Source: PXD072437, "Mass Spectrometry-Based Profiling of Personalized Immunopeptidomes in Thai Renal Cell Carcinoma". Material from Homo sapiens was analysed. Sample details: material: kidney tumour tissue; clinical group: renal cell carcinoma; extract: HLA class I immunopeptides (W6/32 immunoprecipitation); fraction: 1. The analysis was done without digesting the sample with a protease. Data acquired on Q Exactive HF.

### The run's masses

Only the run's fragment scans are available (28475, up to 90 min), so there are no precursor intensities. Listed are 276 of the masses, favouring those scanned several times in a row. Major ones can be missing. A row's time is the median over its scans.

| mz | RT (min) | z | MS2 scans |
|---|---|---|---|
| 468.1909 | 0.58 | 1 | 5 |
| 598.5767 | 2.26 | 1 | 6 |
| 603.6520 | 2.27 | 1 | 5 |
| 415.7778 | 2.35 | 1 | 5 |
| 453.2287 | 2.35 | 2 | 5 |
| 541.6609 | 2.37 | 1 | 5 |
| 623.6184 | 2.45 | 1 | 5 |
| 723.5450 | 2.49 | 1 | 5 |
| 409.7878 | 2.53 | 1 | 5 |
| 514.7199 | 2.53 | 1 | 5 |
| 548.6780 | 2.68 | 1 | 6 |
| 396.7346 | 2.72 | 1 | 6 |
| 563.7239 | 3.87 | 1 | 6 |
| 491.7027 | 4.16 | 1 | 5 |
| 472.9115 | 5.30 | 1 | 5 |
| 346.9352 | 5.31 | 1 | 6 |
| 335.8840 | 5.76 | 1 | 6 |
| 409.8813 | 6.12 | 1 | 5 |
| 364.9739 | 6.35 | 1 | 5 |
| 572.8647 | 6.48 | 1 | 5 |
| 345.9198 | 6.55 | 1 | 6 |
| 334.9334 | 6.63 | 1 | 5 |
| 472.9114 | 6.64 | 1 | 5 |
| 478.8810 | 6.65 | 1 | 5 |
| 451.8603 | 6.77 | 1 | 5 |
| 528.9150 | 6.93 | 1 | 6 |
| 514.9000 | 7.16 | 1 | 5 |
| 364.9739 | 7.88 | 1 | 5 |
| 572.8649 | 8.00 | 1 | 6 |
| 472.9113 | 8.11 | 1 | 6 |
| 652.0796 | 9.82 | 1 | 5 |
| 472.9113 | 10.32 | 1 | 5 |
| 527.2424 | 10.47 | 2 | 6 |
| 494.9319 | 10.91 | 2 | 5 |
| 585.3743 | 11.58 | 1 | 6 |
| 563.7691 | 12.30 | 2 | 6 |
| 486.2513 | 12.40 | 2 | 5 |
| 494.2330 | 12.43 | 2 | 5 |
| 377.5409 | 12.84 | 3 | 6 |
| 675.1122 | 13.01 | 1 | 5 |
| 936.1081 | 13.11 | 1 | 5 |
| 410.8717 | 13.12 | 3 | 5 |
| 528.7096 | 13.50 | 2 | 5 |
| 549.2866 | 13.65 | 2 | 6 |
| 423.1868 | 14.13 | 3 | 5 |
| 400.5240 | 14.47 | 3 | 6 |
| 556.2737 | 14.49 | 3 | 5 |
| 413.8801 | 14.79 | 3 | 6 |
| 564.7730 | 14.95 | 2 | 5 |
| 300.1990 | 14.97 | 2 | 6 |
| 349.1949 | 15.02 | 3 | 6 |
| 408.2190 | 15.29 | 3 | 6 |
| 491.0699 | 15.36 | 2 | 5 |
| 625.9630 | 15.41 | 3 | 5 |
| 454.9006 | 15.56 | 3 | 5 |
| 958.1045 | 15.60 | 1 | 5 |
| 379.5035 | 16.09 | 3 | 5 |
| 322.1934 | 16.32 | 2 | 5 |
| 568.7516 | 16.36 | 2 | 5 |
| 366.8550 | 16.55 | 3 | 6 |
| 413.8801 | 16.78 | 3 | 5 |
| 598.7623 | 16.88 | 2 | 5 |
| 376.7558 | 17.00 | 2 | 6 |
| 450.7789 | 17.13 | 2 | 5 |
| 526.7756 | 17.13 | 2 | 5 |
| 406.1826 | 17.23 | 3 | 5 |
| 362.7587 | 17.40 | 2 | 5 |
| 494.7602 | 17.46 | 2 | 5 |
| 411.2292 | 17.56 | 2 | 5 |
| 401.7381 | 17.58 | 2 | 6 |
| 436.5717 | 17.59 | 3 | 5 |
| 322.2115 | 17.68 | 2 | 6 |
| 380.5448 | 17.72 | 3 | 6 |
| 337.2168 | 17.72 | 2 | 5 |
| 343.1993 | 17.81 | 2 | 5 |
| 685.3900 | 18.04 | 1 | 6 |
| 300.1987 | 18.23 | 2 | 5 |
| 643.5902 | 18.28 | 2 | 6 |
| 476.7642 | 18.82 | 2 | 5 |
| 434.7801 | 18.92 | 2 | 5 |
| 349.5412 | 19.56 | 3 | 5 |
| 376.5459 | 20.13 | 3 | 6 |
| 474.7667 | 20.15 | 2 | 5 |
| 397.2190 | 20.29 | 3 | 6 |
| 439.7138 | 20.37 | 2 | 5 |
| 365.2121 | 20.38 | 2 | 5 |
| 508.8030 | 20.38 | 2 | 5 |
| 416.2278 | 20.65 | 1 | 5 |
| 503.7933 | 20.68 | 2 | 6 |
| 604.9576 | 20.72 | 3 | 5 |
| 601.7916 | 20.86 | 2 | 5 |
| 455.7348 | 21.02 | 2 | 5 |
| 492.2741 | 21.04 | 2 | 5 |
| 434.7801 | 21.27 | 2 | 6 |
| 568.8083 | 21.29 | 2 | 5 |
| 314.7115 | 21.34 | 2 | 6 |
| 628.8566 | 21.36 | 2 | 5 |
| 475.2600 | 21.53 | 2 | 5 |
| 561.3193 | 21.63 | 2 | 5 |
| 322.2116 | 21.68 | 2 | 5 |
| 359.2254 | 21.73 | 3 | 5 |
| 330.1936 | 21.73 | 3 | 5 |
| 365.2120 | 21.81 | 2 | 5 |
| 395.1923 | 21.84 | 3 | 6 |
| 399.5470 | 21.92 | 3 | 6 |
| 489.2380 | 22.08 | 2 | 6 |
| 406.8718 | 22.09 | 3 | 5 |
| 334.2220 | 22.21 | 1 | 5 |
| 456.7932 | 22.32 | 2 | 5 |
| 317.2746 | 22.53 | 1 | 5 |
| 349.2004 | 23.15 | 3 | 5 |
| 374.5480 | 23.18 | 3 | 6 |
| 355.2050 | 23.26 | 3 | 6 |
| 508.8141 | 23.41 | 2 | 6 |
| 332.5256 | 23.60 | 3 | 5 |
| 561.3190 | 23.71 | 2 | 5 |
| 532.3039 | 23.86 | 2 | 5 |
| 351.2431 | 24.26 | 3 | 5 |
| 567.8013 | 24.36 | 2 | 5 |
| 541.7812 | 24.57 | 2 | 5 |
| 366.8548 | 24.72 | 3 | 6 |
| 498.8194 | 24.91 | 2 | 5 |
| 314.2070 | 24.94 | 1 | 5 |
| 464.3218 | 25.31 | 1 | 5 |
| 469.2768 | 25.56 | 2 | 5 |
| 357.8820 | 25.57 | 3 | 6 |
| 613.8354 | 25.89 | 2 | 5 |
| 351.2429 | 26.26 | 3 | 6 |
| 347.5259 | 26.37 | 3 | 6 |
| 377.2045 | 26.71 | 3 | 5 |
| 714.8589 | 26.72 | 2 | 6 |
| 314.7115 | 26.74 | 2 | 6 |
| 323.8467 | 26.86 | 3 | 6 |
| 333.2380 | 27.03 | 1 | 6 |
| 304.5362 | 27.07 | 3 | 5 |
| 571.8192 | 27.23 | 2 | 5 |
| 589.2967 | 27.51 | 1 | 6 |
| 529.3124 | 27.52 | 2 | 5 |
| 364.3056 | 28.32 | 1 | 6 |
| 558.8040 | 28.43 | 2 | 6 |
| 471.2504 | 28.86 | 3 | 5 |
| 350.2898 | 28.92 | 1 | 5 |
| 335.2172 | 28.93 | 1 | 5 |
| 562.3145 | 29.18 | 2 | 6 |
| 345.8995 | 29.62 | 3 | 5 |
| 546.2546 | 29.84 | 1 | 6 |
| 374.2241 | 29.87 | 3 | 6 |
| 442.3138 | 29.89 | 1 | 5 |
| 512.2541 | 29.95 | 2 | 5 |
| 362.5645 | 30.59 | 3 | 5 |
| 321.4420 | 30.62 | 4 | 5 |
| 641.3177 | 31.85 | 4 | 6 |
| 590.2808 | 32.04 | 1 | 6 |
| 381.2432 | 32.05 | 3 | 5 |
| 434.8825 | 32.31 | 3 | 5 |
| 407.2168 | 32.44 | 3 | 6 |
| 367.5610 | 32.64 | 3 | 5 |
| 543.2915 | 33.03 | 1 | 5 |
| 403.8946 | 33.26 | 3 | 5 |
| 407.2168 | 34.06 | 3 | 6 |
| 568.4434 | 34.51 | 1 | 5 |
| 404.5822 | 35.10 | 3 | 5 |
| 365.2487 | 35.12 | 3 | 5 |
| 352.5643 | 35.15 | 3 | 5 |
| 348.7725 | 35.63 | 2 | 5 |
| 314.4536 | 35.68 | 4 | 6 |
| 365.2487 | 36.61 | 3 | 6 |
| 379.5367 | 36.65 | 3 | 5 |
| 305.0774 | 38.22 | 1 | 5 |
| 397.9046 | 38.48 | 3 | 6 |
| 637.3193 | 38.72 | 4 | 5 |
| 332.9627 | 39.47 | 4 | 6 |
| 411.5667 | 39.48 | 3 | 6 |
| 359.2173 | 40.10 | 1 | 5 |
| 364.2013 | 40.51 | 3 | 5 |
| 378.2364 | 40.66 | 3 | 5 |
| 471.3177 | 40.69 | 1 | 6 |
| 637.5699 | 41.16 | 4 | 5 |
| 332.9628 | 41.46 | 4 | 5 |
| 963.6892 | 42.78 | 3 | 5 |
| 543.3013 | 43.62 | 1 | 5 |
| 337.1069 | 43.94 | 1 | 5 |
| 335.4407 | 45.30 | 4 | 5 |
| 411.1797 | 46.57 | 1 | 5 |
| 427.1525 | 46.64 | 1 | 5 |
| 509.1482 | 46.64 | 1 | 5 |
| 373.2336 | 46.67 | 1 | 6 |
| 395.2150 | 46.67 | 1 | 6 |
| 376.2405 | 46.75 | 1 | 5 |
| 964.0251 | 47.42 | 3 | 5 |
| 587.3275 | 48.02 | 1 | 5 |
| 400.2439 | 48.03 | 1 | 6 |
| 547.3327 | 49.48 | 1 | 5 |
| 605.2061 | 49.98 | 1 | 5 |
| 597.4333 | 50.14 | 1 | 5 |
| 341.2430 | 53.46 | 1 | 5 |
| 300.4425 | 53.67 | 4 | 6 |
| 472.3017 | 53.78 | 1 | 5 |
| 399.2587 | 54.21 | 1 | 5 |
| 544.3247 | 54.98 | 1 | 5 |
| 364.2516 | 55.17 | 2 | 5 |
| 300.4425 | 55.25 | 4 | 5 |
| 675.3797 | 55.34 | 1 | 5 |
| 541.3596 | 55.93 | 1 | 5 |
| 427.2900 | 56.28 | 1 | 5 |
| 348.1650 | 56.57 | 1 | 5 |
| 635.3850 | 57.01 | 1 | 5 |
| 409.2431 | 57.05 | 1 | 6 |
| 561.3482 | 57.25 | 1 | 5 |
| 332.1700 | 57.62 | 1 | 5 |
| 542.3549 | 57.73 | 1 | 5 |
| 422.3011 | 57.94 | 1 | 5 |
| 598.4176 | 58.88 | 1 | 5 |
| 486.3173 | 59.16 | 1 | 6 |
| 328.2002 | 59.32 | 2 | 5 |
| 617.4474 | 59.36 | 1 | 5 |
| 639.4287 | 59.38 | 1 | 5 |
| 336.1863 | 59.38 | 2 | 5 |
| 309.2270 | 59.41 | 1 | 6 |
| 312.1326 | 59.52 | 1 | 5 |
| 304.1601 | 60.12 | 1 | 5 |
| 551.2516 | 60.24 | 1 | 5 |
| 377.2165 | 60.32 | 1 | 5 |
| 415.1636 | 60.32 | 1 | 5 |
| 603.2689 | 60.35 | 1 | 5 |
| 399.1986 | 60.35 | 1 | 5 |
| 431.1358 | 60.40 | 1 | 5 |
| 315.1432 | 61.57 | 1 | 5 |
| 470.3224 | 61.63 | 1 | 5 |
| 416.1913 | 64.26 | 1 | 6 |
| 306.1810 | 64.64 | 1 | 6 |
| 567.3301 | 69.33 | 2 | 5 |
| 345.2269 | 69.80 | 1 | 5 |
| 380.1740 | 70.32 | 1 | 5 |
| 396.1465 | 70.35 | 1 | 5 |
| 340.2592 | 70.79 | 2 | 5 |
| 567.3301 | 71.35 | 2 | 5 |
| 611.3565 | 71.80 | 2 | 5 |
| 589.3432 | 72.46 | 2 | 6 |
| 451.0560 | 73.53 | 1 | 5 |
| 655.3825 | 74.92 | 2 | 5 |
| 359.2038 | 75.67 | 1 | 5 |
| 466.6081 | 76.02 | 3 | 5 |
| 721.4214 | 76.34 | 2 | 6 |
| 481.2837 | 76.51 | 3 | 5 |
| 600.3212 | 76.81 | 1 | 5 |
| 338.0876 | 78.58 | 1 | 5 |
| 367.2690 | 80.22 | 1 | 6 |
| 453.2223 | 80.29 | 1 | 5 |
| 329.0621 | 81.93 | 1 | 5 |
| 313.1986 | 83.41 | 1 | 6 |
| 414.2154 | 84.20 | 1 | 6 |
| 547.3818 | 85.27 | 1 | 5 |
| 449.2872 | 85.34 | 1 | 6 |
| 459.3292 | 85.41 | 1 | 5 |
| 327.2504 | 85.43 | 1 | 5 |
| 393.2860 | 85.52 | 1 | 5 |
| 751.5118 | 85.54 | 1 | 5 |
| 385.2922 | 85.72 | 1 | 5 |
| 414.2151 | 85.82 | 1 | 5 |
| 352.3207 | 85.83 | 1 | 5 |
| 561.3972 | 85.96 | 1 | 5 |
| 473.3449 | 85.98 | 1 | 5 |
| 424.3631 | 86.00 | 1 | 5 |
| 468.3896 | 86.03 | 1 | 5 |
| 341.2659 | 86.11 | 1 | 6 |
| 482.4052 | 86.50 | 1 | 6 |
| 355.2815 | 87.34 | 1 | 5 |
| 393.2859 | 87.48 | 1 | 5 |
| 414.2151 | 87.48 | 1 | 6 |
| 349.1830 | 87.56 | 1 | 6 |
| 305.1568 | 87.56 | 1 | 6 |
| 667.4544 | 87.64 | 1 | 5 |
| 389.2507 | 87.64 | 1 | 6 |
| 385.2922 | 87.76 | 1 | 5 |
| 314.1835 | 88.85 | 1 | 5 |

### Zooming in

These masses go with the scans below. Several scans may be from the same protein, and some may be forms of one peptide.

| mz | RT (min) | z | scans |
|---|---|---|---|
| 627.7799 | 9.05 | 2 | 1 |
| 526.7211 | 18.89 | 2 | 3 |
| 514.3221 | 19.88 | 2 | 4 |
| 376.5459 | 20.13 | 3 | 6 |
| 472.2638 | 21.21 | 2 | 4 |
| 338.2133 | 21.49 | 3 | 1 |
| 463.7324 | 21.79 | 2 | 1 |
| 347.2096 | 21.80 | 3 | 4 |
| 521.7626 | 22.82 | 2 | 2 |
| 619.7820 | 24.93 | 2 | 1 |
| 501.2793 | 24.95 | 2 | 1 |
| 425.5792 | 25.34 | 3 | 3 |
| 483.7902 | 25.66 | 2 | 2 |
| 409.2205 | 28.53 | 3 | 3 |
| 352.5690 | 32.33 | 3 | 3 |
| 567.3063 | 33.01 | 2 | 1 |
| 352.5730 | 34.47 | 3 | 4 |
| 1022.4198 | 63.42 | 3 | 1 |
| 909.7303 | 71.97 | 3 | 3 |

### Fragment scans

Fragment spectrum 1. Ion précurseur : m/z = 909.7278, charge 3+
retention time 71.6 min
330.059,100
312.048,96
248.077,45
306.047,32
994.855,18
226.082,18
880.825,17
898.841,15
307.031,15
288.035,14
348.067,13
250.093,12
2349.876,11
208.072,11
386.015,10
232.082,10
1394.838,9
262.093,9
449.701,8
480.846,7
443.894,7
Proposed sequence: unassigned

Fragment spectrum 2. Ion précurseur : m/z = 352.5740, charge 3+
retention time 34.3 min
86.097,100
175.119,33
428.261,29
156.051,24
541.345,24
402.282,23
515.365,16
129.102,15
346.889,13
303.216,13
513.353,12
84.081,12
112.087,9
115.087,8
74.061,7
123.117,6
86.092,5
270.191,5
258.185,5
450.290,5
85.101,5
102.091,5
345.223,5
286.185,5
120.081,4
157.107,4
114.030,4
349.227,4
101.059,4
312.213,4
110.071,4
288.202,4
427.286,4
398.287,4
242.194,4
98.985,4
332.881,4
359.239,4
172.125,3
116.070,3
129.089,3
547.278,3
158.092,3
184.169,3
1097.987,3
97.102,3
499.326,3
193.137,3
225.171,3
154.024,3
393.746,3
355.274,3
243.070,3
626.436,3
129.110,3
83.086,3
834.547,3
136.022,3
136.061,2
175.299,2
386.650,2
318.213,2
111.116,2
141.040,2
Proposed sequence: RTLGLLVKR
Estimated probability: 98%
Lower-ranked matches: none
Protein: Partitioning defective 3 homolog (PARD3, Q8TEW0)
Matched peaks: 86.097 = immonium L/I | 175.119 = y1+ | 428.261 = b4+ | 541.345 = b5+ | 402.282 = y3+ | 515.365 = y4+ | 303.216 = y2+ | 513.353 = a5+ | 84.081 = immonium K-NH3 | 112.087 = immonium R-NH3 | 74.061 = immonium T | 258.185 = y4++ | 286.185 = y2-NH3+ | 157.107 = y1-H2O+ | 158.092 = y1-NH3+

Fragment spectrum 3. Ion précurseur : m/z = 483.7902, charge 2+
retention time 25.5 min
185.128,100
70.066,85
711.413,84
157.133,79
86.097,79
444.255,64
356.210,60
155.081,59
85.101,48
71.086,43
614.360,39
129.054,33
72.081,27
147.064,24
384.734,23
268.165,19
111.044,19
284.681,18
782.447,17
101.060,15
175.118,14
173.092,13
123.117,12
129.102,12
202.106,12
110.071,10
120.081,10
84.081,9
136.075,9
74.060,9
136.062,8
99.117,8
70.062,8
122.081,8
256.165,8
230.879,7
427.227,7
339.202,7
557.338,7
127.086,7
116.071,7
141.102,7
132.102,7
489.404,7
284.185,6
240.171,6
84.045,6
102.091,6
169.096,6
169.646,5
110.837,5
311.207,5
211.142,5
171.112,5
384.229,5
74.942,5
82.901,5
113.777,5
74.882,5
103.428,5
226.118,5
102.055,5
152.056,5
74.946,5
Proposed sequence: ALAPGLPTAR
Estimated probability: 99%
Lower-ranked matches: none
Protein: Neudesin (NENF, Q9UMX5)
Matched peaks: 185.128 = b2+ | 70.066 = immonium P | 711.413 = y7+ | 157.133 = a2+ | 86.097 = immonium L/I | 444.255 = y4+ | 356.210 = y7++ | 155.081 = int. PG | 614.360 = y6+ | 268.165 = int. PGL | 782.447 = y8+ | 175.118 = y1+ | 173.092 = int. TA | 74.060 = immonium T | 256.165 = b3+ | 427.227 = y4-NH3+ | 339.202 = int. LAPG | 557.338 = y5+ | 127.086 = int. PG-CO | 141.102 = int. AP-CO | 169.096 = int. AP | 211.142 = int. LP | 171.112 = int. GL | 226.118 = int. APG

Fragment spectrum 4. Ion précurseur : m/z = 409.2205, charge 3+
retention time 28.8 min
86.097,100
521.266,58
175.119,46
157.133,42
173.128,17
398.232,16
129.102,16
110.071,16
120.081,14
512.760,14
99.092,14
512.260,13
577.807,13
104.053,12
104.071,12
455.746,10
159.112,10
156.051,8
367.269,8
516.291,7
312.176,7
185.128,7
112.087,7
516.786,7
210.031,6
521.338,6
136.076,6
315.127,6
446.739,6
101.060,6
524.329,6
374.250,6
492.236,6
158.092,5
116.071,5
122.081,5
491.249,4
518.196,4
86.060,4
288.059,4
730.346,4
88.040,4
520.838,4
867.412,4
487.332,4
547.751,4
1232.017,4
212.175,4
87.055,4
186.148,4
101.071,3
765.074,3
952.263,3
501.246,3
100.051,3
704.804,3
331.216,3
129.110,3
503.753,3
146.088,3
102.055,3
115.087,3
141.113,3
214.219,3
Proposed sequence: ALMDRDLVHR
Estimated probability: 99%
Lower-ranked matches: none
Protein: Splicing factor 3B subunit 1 (SF3B1, O75533)
Matched peaks: 86.097 = immonium L/I | 521.266 = y8++ | 175.119 = y1+ | 157.133 = a2+ | 398.232 = y6++ | 110.071 = immonium H | 512.760 = y8-H2O++ isotope | 512.260 = y8-H2O++ | 577.807 = y9++ | 104.053 = immonium M | 455.746 = y7++ | 312.176 = y2+ | 185.128 = b2+ | 112.087 = immonium R-NH3 | 446.739 = y7-H2O++ | 524.329 = y4+ | 158.092 = y1-NH3+ | 88.040 = immonium D

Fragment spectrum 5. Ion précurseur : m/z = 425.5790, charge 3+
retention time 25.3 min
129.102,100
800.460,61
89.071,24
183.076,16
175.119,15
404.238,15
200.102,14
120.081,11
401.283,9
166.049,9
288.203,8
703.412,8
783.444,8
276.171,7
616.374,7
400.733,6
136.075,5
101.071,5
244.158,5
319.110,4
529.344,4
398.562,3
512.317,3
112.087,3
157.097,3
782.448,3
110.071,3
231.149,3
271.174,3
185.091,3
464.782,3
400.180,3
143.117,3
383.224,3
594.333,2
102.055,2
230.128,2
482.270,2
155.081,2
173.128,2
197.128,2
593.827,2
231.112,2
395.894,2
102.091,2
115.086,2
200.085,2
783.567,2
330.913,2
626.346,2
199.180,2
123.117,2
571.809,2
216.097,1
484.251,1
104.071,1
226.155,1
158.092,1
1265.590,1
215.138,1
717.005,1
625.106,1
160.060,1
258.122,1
Proposed sequence: AQFKPSSQILR
Estimated probability: 99%
Lower-ranked matches: none
Protein: Calcium-independent phospholipase A2-gamma (PNPLA8, Q9NP80)
Matched peaks: 800.460 = y7+ | 183.076 = b2-NH3+ | 175.119 = y1+ | 200.102 = b2+ | 120.081 = immonium F | 401.283 = y3+ | 288.203 = y2+ | 703.412 = y6+ | 276.171 = int. FK | 616.374 = y5+ | 400.733 = y7++ | 101.071 = immonium Q | 529.344 = y4+ | 512.317 = y4-NH3+ | 112.087 = immonium R-NH3 | 157.097 = int. PS-CO | 782.448 = y7-H2O+ | 271.174 = y2-NH3+ | 185.091 = int. PS | 464.782 = y8++ | 400.180 = int. PSSQ | 594.333 = y10-NH3++ isotope | 593.827 = y10-NH3++ | 626.346 = int. PSSQIL | 216.097 = int. SQ | 226.155 = int. KP | 158.092 = y1-NH3+

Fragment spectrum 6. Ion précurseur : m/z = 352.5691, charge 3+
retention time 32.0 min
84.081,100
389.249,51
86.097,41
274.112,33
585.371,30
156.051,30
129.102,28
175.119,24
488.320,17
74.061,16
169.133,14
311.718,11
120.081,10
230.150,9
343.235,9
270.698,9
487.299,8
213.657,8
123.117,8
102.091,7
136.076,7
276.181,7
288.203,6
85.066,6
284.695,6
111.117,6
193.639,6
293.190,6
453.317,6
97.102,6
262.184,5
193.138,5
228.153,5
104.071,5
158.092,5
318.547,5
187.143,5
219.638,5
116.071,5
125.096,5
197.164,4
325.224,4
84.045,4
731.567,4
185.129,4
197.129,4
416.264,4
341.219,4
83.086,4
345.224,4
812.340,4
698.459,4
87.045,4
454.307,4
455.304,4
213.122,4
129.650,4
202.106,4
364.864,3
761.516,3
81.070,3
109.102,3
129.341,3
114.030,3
Proposed sequence: KTKLPVTLR
Estimated probability: 99%
Lower-ranked matches: none
Protein: Conserved oligomeric Golgi complex subunit 3 (COG3, Q96JB2)
Matched peaks: 84.081 = immonium K-NH3 | 389.249 = y3+ | 86.097 = immonium L/I | 585.371 = y5+ | 175.119 = y1+ | 488.320 = y4+ | 74.061 = immonium T | 230.150 = b2+ | 343.235 = int. TKL | 276.181 = b5-NH3++ | 288.203 = y2+ | 284.695 = b5++ | 293.190 = y5++ | 453.317 = b4-H2O+ | 158.092 = y1-NH3+ | 325.224 = b6-H2O++ | 341.219 = b3-NH3+ | 698.459 = y6+ | 454.307 = b4-NH3+ | 213.122 = b2-NH3+

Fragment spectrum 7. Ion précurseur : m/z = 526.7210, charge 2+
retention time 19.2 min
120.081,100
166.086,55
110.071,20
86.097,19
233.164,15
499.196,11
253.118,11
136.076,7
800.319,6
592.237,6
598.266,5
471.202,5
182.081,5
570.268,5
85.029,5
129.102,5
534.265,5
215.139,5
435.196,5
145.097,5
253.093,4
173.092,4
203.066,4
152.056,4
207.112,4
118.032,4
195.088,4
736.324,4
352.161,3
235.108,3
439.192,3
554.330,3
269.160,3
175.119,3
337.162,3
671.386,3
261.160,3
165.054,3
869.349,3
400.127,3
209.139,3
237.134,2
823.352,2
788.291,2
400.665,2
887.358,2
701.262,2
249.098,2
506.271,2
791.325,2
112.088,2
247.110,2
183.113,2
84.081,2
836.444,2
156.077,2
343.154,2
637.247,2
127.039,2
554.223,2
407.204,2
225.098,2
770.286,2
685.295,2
Proposed sequence: VM[+15.9949]DHVSDSF
Estimated probability: 99%
Lower-ranked matches: none
Protein: Catenin alpha-1 (CTNNA1, P35221)
Matched peaks: 120.081 = immonium F | 166.086 = y1+ | 110.071 = immonium H | 499.196 = b4+ | 253.118 = y2+ | 800.319 = b7+ | 598.266 = b5+ | 471.202 = a4+ | 570.268 = a5+ | 534.265 = b5-CH4SO+ | 435.196 = b4-CH4SO+ | 253.093 = int. DH | 203.066 = int. SD | 736.324 = b7-CH4SO+ | 352.161 = int. DHV | 235.108 = y2-H2O+ | 439.192 = int. DHVS | 869.349 = b8-H2O+ | 400.127 = int. M[+15.9949]DH | 209.139 = int. HV-CO | 237.134 = int. HV | 823.352 = b8-CH4SO+ | 400.665 = b7++ | 887.358 = b8+ | 247.110 = b2+ | 183.113 = b2-CH4SO+ | 343.154 = b6++ | 225.098 = int. DH-CO | 685.295 = b6+

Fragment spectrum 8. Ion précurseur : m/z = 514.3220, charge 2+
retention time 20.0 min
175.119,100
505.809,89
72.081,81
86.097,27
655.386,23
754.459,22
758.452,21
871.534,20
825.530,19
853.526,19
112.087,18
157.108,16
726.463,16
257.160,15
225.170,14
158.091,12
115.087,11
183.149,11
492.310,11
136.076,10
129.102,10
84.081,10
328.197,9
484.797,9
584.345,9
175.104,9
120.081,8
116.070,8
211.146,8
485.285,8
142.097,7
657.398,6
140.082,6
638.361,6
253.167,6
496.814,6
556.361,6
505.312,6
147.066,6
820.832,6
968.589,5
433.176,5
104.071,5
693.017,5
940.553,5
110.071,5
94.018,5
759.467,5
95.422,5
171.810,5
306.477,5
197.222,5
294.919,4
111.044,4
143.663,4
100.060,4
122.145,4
Proposed sequence: RLTNVAVVR
Estimated probability: 99%
Lower-ranked matches: none
Protein: Ribosome maturation protein SBDS (SBDS, Q9Y3A5)
Matched peaks: 175.119 = y1+ | 505.809 = prec-NH3++ | 72.081 = immonium V | 86.097 = immonium L/I | 655.386 = b6+ | 754.459 = b7+ | 758.452 = y7+ | 871.534 = y8+ | 825.530 = a8+ | 853.526 = b8+ | 112.087 = immonium R-NH3 | 157.108 = y1-H2O+ | 726.463 = a7+ | 257.160 = y2-NH3+ | 158.091 = y1-NH3+ | 328.197 = b6++ | 584.345 = b5+ | 485.285 = b4+ | 657.398 = y6+ | 638.361 = b6-NH3+ | 253.167 = b2-NH3+ | 505.312 = prec-H2O++

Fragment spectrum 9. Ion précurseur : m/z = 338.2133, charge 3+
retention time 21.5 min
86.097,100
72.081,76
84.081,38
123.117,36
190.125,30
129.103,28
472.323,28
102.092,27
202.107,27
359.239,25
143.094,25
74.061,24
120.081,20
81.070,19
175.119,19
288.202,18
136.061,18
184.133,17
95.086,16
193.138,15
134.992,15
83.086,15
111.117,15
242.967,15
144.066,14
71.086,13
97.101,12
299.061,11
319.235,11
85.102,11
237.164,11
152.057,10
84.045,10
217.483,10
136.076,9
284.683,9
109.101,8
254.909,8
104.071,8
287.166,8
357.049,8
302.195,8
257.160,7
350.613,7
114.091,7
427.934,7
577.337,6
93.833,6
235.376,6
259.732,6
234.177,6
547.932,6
Proposed sequence: KQQGVLALR
Estimated probability: 90%
Lower-ranked matches: none
Protein: Methionine--tRNA ligase, cytoplasmic (MARS1, P56192)
Matched peaks: 86.097 = immonium L/I | 72.081 = immonium V | 84.081 = immonium K-NH3 | 472.323 = y4+ | 359.239 = y3+ | 120.081 = b2-H2O++ | 175.119 = y1+ | 288.202 = y2+ | 84.045 = immonium Q-NH3 | 257.160 = b2+

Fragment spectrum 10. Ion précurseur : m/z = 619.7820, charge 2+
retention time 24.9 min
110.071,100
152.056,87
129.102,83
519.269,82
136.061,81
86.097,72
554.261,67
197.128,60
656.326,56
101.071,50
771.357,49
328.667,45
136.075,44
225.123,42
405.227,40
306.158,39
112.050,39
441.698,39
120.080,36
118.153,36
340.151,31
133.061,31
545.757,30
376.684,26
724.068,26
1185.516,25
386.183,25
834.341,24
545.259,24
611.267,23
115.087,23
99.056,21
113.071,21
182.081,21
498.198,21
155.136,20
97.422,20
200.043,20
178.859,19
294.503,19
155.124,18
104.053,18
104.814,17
Proposed sequence: [-17.0265]-QLDQDHNVRM
Estimated probability: 99%
Lower-ranked matches: none
Protein: Remodeling and spacing factor 1 (RSF1, Q96T23)
Matched peaks: 110.071 = immonium H | 519.269 = y4+ | 86.097 = immonium L/I | 197.128 = a2+ | 656.326 = y5+ | 101.071 = immonium Q | 771.357 = y6+ | 328.667 = y5++ | 225.123 = b2+ | 405.227 = y3+ | 306.158 = y2+ | 441.698 = y7-NH3++ | 340.151 = b3+ | 545.757 = b9++ isotope | 386.183 = y6++ | 834.341 = b7+ | 545.259 = b9++ | 611.267 = prec-NH3++ | 104.053 = immonium M

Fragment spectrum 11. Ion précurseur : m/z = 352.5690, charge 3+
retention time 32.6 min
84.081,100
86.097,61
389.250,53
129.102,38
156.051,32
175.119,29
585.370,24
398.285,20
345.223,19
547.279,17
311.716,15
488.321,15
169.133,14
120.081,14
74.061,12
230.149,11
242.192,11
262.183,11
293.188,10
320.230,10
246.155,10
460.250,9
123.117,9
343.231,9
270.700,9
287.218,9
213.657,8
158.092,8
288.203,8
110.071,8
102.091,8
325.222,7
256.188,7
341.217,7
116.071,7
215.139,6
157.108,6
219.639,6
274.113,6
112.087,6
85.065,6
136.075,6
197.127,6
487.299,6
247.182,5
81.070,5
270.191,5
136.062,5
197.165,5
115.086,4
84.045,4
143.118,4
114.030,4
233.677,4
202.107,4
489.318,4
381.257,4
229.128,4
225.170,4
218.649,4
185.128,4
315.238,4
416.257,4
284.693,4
The same precursor as scan 6. Recurring here: scan 6's b2+, b5++, y1+, y2+, y3+, y4+, y5+ and y5++.
Proposed sequence: KTKLPVTLR
Estimated probability: 99%
Lower-ranked matches: none
Protein: Conserved oligomeric Golgi complex subunit 3 (COG3, Q96JB2)
Matched peaks: 84.081 = immonium K-NH3 | 86.097 = immonium L/I | 389.250 = y3+ | 175.119 = y1+ | 585.370 = y5+ | 488.321 = y4+ | 74.061 = immonium T | 230.149 = b2+ | 293.188 = y5++ | 343.231 = int. TKL | 158.092 = y1-NH3+ | 288.203 = y2+ | 325.222 = b6-H2O++ | 341.217 = b3-NH3+ | 157.108 = y1-H2O+ | 112.087 = immonium R-NH3 | 270.191 = y2-H2O+ | 284.693 = b5++

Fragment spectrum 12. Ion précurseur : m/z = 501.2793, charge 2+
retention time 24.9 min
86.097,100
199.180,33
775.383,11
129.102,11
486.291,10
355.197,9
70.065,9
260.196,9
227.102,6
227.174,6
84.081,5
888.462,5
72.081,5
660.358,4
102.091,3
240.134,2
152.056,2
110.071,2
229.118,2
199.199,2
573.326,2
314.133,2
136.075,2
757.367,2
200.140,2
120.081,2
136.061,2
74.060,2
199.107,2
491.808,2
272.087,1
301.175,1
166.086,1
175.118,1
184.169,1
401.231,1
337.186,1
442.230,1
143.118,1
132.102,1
Proposed sequence: ILDSSPEKL
Estimated probability: 99%
Lower-ranked matches: none
Protein: SH2 domain-containing protein 3C (SH2D3C, Q8N5H7)
Matched peaks: 86.097 = immonium L/I | 199.180 = a2+ | 775.383 = y7+ | 486.291 = y4+ | 355.197 = int. PEK | 70.065 = immonium P | 260.196 = y2+ | 227.102 = int. PE | 227.174 = b2+ | 84.081 = immonium K-NH3 | 888.462 = y8+ | 660.358 = y6+ | 229.118 = int. LD | 573.326 = y5+ | 314.133 = int. SPE | 757.367 = y7-H2O+ | 199.107 = int. PE-CO | 337.186 = int. PEK-H2O | 442.230 = int. SPEK | 132.102 = y1+

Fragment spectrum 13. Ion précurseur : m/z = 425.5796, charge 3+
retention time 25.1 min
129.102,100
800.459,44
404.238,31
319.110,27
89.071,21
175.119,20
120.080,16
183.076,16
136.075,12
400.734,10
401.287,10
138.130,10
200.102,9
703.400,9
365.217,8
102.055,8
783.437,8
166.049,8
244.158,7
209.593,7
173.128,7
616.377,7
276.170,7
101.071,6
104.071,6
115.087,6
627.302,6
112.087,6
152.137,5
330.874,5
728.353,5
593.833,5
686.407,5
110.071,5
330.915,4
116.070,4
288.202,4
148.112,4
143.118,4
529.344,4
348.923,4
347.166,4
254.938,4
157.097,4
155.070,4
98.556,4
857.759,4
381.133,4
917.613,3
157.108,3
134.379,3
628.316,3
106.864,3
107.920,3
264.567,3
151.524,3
Same precursor as scan 5 and at about the same time. Recurring here: that scan's y1+, y2+, y3+, y4+, y5+, y6+, y7+ and y7++.
Proposed sequence: AQFKPSSQILR
Estimated probability: 99%
Lower-ranked matches: none
Protein: Calcium-independent phospholipase A2-gamma (PNPLA8, Q9NP80)
Matched peaks: 800.459 = y7+ | 175.119 = y1+ | 120.080 = immonium F | 183.076 = b2-NH3+ | 400.734 = y7++ | 401.287 = y3+ | 200.102 = b2+ | 703.400 = y6+ | 783.437 = y7-NH3+ | 616.377 = y5+ | 101.071 = immonium Q | 112.087 = immonium R-NH3 | 593.833 = y10-NH3++ | 288.202 = y2+ | 529.344 = y4+ | 347.166 = b3+ | 157.108 = y1-H2O+

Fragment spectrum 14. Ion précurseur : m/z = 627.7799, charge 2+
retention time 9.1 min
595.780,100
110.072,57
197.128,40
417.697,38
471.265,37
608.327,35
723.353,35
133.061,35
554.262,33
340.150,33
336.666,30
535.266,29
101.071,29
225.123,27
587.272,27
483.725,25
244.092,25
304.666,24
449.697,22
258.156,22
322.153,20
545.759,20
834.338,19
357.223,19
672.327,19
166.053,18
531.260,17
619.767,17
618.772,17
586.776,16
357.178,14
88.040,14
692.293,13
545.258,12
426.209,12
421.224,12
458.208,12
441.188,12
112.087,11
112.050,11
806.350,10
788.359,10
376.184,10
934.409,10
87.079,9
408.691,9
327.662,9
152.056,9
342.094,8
Relative to scan 10, this peptide measures about 16.00 Da heavier. The peaks in common include scan 10's b2+, b3+, b7+ and b9++. Shifted by that mass, divided by the ion's charge: scan 10's y2+ to 322.153, y3+ to 421.224, y4+ to 535.266, y5+ to 672.327, y5++ to 336.666.
Proposed sequence: [-17.0265]-QLDQDHNVRM[+15.9949]
Estimated probability: 99%
Lower-ranked matches: none
Protein: Remodeling and spacing factor 1 (RSF1, Q96T23)
Matched peaks: 595.780 = prec-CH4SO++ | 110.072 = immonium H | 197.128 = a2+ | 471.265 = y4-CH4SO+ | 608.327 = y5-CH4SO+ | 723.353 = y6-CH4SO+ | 340.150 = b3+ | 336.666 = y5++ | 535.266 = y4+ | 101.071 = immonium Q | 225.123 = b2+ | 304.666 = y5-CH4SO++ | 449.697 = y7-NH3++ | 258.156 = y2-CH4SO+ | 322.153 = y2+ | 834.338 = b7+ | 357.223 = y3-CH4SO+ | 672.327 = y5+ | 166.053 = y1+ | 618.772 = prec-H2O++ | 357.178 = int. LDQ | 88.040 = immonium D | 545.258 = b9++ | 426.209 = y7-CH4SO++ | 421.224 = y3+ | 458.208 = y7++ | 112.087 = immonium R-NH3

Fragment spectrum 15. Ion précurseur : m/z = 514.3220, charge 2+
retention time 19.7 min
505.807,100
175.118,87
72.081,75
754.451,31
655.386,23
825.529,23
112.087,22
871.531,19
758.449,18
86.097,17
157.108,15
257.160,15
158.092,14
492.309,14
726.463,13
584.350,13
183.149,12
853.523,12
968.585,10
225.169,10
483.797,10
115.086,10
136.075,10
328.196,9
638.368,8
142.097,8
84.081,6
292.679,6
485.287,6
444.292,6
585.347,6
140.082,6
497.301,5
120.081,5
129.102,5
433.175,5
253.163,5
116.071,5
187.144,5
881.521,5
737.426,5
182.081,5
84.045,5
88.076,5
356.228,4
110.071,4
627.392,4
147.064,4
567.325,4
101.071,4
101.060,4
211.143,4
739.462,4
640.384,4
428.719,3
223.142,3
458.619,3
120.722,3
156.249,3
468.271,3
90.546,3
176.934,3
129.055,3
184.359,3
The same precursor as scan 8 and at about the same time. Shared peaks include that scan's b5+, b6+, b6++, b7+, b8+, y1+, y7+ and y8+.
Proposed sequence: RLTNVAVVR
Estimated probability: 99%
Lower-ranked matches: none
Protein: Ribosome maturation protein SBDS (SBDS, Q9Y3A5)
Matched peaks: 505.807 = prec-NH3++ | 175.118 = y1+ | 72.081 = immonium V | 754.451 = b7+ | 655.386 = b6+ | 825.529 = a8+ | 112.087 = immonium R-NH3 | 871.531 = y8+ | 758.449 = y7+ | 86.097 = immonium L/I | 157.108 = y1-H2O+ | 257.160 = y2-NH3+ | 158.092 = y1-NH3+ | 726.463 = a7+ | 584.350 = b5+ | 853.523 = b8+ | 328.196 = b6++ | 292.679 = b5++ | 444.292 = y4+ | 253.163 = b2-NH3+ | 737.426 = b7-NH3+ | 356.228 = y3-NH3+ | 627.392 = a6+ | 567.325 = b5-NH3+

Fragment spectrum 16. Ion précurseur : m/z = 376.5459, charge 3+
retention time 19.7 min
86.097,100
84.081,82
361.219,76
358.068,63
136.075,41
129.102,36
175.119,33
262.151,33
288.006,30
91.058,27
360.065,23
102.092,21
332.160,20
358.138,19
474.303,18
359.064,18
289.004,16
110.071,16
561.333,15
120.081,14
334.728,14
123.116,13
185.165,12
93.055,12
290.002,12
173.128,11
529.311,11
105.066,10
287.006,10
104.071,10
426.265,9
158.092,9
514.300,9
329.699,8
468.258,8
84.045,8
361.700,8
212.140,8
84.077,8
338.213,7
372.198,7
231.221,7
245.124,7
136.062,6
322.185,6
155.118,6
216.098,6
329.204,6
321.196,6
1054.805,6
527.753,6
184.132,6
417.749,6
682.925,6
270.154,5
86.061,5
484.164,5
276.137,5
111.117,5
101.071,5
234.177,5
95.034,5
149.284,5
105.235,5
Proposed sequence: KM[+15.9949]KYSIVSR
Estimated probability: 99%
Lower-ranked matches: none
Protein: Phospholipase A and acyltransferase 4 (PLAAT4, Q9UL19)
Matched peaks: 86.097 = immonium L/I | 84.081 = immonium K-NH3 | 361.219 = y3+ | 136.075 = immonium Y | 175.119 = y1+ | 262.151 = y2+ | 474.303 = y4+ | 561.333 = y5+ | 158.092 = y1-NH3+ | 468.258 = b8-H2O++ | 212.140 = b2-CH4SO+ | 245.124 = y2-NH3+ | 417.749 = y7-H2O++ | 276.137 = b2+

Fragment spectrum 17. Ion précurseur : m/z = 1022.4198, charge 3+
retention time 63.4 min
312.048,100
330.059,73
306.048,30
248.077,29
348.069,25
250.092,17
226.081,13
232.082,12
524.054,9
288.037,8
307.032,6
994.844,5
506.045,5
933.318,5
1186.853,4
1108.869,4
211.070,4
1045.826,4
Proposed sequence: not identified

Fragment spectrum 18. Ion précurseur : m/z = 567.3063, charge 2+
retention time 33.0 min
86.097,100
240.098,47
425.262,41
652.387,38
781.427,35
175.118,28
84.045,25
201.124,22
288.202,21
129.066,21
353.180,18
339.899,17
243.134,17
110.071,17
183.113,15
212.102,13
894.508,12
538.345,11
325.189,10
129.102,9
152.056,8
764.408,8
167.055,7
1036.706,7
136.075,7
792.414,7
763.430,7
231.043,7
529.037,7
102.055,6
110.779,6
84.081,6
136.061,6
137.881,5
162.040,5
Proposed sequence: [-17.0265]-QQLENIHLR
Estimated probability: 99%
Lower-ranked matches: none
Protein: COMM domain-containing protein 10 (COMMD10, Q9Y6G5)
Matched peaks: 86.097 = immonium L/I | 240.098 = b2+ | 425.262 = y3+ | 652.387 = y5+ | 781.427 = y6+ | 175.118 = y1+ | 84.045 = a1+ | 288.202 = y2+ | 353.180 = b3+ | 243.134 = int. LE | 110.071 = immonium H | 212.102 = a2+ | 894.508 = y7+ | 538.345 = y4+ | 325.189 = a3+ | 764.408 = y6-NH3+ | 102.055 = immonium E

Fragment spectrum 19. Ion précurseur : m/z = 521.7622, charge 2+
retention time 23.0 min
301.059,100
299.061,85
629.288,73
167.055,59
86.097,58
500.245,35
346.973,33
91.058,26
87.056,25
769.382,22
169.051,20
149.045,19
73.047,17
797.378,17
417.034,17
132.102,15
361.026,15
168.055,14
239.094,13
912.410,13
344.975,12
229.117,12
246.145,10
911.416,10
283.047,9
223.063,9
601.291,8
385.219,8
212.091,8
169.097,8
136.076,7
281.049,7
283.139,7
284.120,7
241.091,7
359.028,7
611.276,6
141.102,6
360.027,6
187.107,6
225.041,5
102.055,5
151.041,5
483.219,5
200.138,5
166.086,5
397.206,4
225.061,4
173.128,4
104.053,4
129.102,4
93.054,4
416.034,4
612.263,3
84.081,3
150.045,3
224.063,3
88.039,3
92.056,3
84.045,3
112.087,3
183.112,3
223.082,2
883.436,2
Proposed sequence: RIDDEPANL
Estimated probability: 99%
Lower-ranked matches: none
Protein: GTP-binding protein Rit1 (RIT1, Q92963)
Matched peaks: 629.288 = b5+ | 86.097 = immonium L/I | 500.245 = b4+ | 87.056 = immonium N | 769.382 = a7+ | 797.378 = b7+ | 132.102 = y1+ | 229.117 = y2-NH3+ | 246.145 = y2+ | 911.416 = b8+ | 601.291 = a5+ | 385.219 = b3+ | 283.139 = int. PAN | 611.276 = b5-H2O+ | 102.055 = immonium E | 483.219 = b4-NH3+ | 397.206 = y4-NH3+ | 612.263 = b5-NH3+ | 88.039 = immonium D | 84.045 = immonium E-H2O | 112.087 = immonium R-NH3

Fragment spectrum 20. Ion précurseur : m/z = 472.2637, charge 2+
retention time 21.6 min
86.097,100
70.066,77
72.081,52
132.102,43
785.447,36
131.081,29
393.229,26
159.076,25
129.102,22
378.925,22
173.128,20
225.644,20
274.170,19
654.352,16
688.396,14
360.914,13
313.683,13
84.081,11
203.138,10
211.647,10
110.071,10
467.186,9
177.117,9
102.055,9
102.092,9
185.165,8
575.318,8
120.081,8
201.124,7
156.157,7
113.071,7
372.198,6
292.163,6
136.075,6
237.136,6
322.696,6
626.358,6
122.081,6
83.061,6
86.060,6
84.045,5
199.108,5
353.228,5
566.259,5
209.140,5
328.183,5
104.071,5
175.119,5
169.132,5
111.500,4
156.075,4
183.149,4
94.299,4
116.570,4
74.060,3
Proposed sequence: ASPLRESAL
Estimated probability: 99%
Lower-ranked matches: none
Protein: Teashirt homolog 1 (TSHZ1, Q6ZSZ6)
Matched peaks: 86.097 = immonium L/I | 70.066 = immonium P | 132.102 = y1+ | 785.447 = y7+ | 131.081 = a2+ | 393.229 = y7++ | 159.076 = b2+ | 654.352 = b6+ | 688.396 = y6+ | 203.138 = y2+ | 102.055 = immonium E | 575.318 = y5+ | 626.358 = a6+ | 84.045 = immonium E-H2O

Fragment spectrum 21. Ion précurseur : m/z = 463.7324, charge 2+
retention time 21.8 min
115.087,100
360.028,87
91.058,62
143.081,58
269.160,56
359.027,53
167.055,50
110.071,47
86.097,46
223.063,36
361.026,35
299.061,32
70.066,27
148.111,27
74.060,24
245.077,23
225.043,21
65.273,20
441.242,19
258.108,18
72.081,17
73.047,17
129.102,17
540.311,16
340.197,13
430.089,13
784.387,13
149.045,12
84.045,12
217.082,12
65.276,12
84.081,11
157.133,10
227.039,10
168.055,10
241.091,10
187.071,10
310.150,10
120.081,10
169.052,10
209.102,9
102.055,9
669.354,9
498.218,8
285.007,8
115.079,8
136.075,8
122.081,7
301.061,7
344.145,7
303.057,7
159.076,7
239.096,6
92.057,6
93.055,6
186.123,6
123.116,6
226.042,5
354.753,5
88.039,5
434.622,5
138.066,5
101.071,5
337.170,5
Proposed sequence: AADEVTAHL
Estimated probability: 99%
Lower-ranked matches: none
Protein: Nuclear respiratory factor 1 (NRF1, Q16656)
Matched peaks: 115.087 = a2+ | 143.081 = b2+ | 269.160 = y2+ | 110.071 = immonium H | 86.097 = immonium L/I | 74.060 = immonium T | 441.242 = y4+ | 258.108 = b3+ | 72.081 = immonium V | 540.311 = y5+ | 340.197 = y3+ | 784.387 = y7+ | 84.045 = immonium E-H2O | 310.150 = int. TAH | 102.055 = immonium E | 669.354 = y6+ | 344.145 = int. DEV | 88.039 = immonium D

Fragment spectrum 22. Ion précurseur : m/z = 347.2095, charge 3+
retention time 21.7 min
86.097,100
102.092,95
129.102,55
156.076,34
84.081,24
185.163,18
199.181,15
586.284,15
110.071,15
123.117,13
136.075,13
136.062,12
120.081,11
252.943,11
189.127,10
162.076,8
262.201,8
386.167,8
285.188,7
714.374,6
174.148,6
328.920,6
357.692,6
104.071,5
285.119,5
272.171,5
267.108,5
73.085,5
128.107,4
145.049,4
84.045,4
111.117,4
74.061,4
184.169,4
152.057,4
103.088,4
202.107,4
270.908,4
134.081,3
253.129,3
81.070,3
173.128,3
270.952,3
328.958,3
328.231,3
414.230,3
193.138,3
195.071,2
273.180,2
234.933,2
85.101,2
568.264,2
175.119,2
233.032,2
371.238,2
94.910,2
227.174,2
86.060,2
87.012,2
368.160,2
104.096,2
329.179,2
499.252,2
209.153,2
Proposed sequence: VIIKSLTEH
Estimated probability: 99%
Lower-ranked matches: none
Protein: Multiple PDZ domain protein (MPDZ, O75970)
Matched peaks: 86.097 = immonium L/I | 156.076 = y1+ | 84.081 = immonium K-NH3 | 185.163 = a2+ | 586.284 = y5+ | 110.071 = immonium H | 386.167 = y3+ | 714.374 = y6+ | 357.692 = y6++ | 285.119 = y2+ | 267.108 = y2-H2O+ | 84.045 = immonium E-H2O | 74.061 = immonium T | 414.230 = y7++ | 568.264 = y5-H2O+ | 368.160 = y3-H2O+ | 499.252 = y4+

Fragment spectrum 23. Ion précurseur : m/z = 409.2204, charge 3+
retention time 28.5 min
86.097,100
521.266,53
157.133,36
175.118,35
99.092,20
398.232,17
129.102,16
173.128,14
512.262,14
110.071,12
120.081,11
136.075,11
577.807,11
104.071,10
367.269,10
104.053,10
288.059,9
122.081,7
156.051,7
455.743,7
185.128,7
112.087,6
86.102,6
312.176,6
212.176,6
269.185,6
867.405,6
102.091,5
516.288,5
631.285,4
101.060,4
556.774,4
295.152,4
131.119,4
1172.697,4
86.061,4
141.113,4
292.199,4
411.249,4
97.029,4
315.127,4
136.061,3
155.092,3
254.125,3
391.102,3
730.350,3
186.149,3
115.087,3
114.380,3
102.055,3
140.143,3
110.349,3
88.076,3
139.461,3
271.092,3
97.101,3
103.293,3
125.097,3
Same precursor as scan 4 and at about the same time. The peaks in common include scan 4's b2+, y1+, y2+, y6++, y7++, y8++ and y9++.
Proposed sequence: ALMDRDLVHR
Estimated probability: 99%
Lower-ranked matches: none
Protein: Splicing factor 3B subunit 1 (SF3B1, O75533)
Matched peaks: 86.097 = immonium L/I | 521.266 = y8++ | 157.133 = a2+ | 175.118 = y1+ | 398.232 = y6++ | 512.262 = y8-H2O++ | 110.071 = immonium H | 577.807 = y9++ | 104.053 = immonium M | 455.743 = y7++ | 185.128 = b2+ | 112.087 = immonium R-NH3 | 312.176 = y2+ | 295.152 = y2-NH3+ | 411.249 = y3+

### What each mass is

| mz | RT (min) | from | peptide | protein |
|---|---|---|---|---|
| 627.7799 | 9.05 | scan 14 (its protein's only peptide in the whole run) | [-17.0265]-QLDQDHNVRM[+15.9949] | RSF1 (rests on one peptide) |
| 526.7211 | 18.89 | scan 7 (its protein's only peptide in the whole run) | VM[+15.9949]DHVSDSF | CTNNA1 (rests on one peptide) |
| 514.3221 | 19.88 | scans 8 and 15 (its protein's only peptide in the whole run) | RLTNVAVVR | SBDS (rests on one peptide) |
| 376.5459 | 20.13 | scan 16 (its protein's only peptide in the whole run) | KM[+15.9949]KYSIVSR | PLAAT4 (rests on one peptide) |
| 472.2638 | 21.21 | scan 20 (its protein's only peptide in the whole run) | ASPLRESAL | TSHZ1 (rests on one peptide) |
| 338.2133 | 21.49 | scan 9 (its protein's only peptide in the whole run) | KQQGVLALR | MARS1 (rests on one peptide) |
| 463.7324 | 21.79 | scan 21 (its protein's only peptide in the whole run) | AADEVTAHL | NRF1 (rests on one peptide) |
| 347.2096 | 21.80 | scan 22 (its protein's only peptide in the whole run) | VIIKSLTEH | MPDZ (rests on one peptide) |
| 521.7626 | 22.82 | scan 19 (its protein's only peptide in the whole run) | RIDDEPANL | RIT1 (rests on one peptide) |
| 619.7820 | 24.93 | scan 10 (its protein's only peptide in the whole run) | [-17.0265]-QLDQDHNVRM | RSF1 (rests on one peptide) |
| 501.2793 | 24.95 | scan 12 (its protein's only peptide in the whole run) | ILDSSPEKL | SH2D3C (rests on one peptide) |
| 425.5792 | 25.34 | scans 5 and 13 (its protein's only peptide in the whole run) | AQFKPSSQILR | PNPLA8 (rests on one peptide) |
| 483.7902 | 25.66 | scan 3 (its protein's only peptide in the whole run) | ALAPGLPTAR | NENF (rests on one peptide) |
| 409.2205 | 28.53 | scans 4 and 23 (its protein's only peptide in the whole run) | ALMDRDLVHR | SF3B1 (rests on one peptide) |
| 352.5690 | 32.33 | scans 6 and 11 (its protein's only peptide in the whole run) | KTKLPVTLR | COG3 (rests on one peptide) |
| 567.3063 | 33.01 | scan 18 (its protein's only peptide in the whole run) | [-17.0265]-QQLENIHLR | COMMD10 (rests on one peptide) |
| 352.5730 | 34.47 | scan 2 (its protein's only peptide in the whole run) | RTLGLLVKR | PARD3 (rests on one peptide) |
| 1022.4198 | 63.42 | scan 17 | not assigned | - |
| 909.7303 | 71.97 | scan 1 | not assigned | - |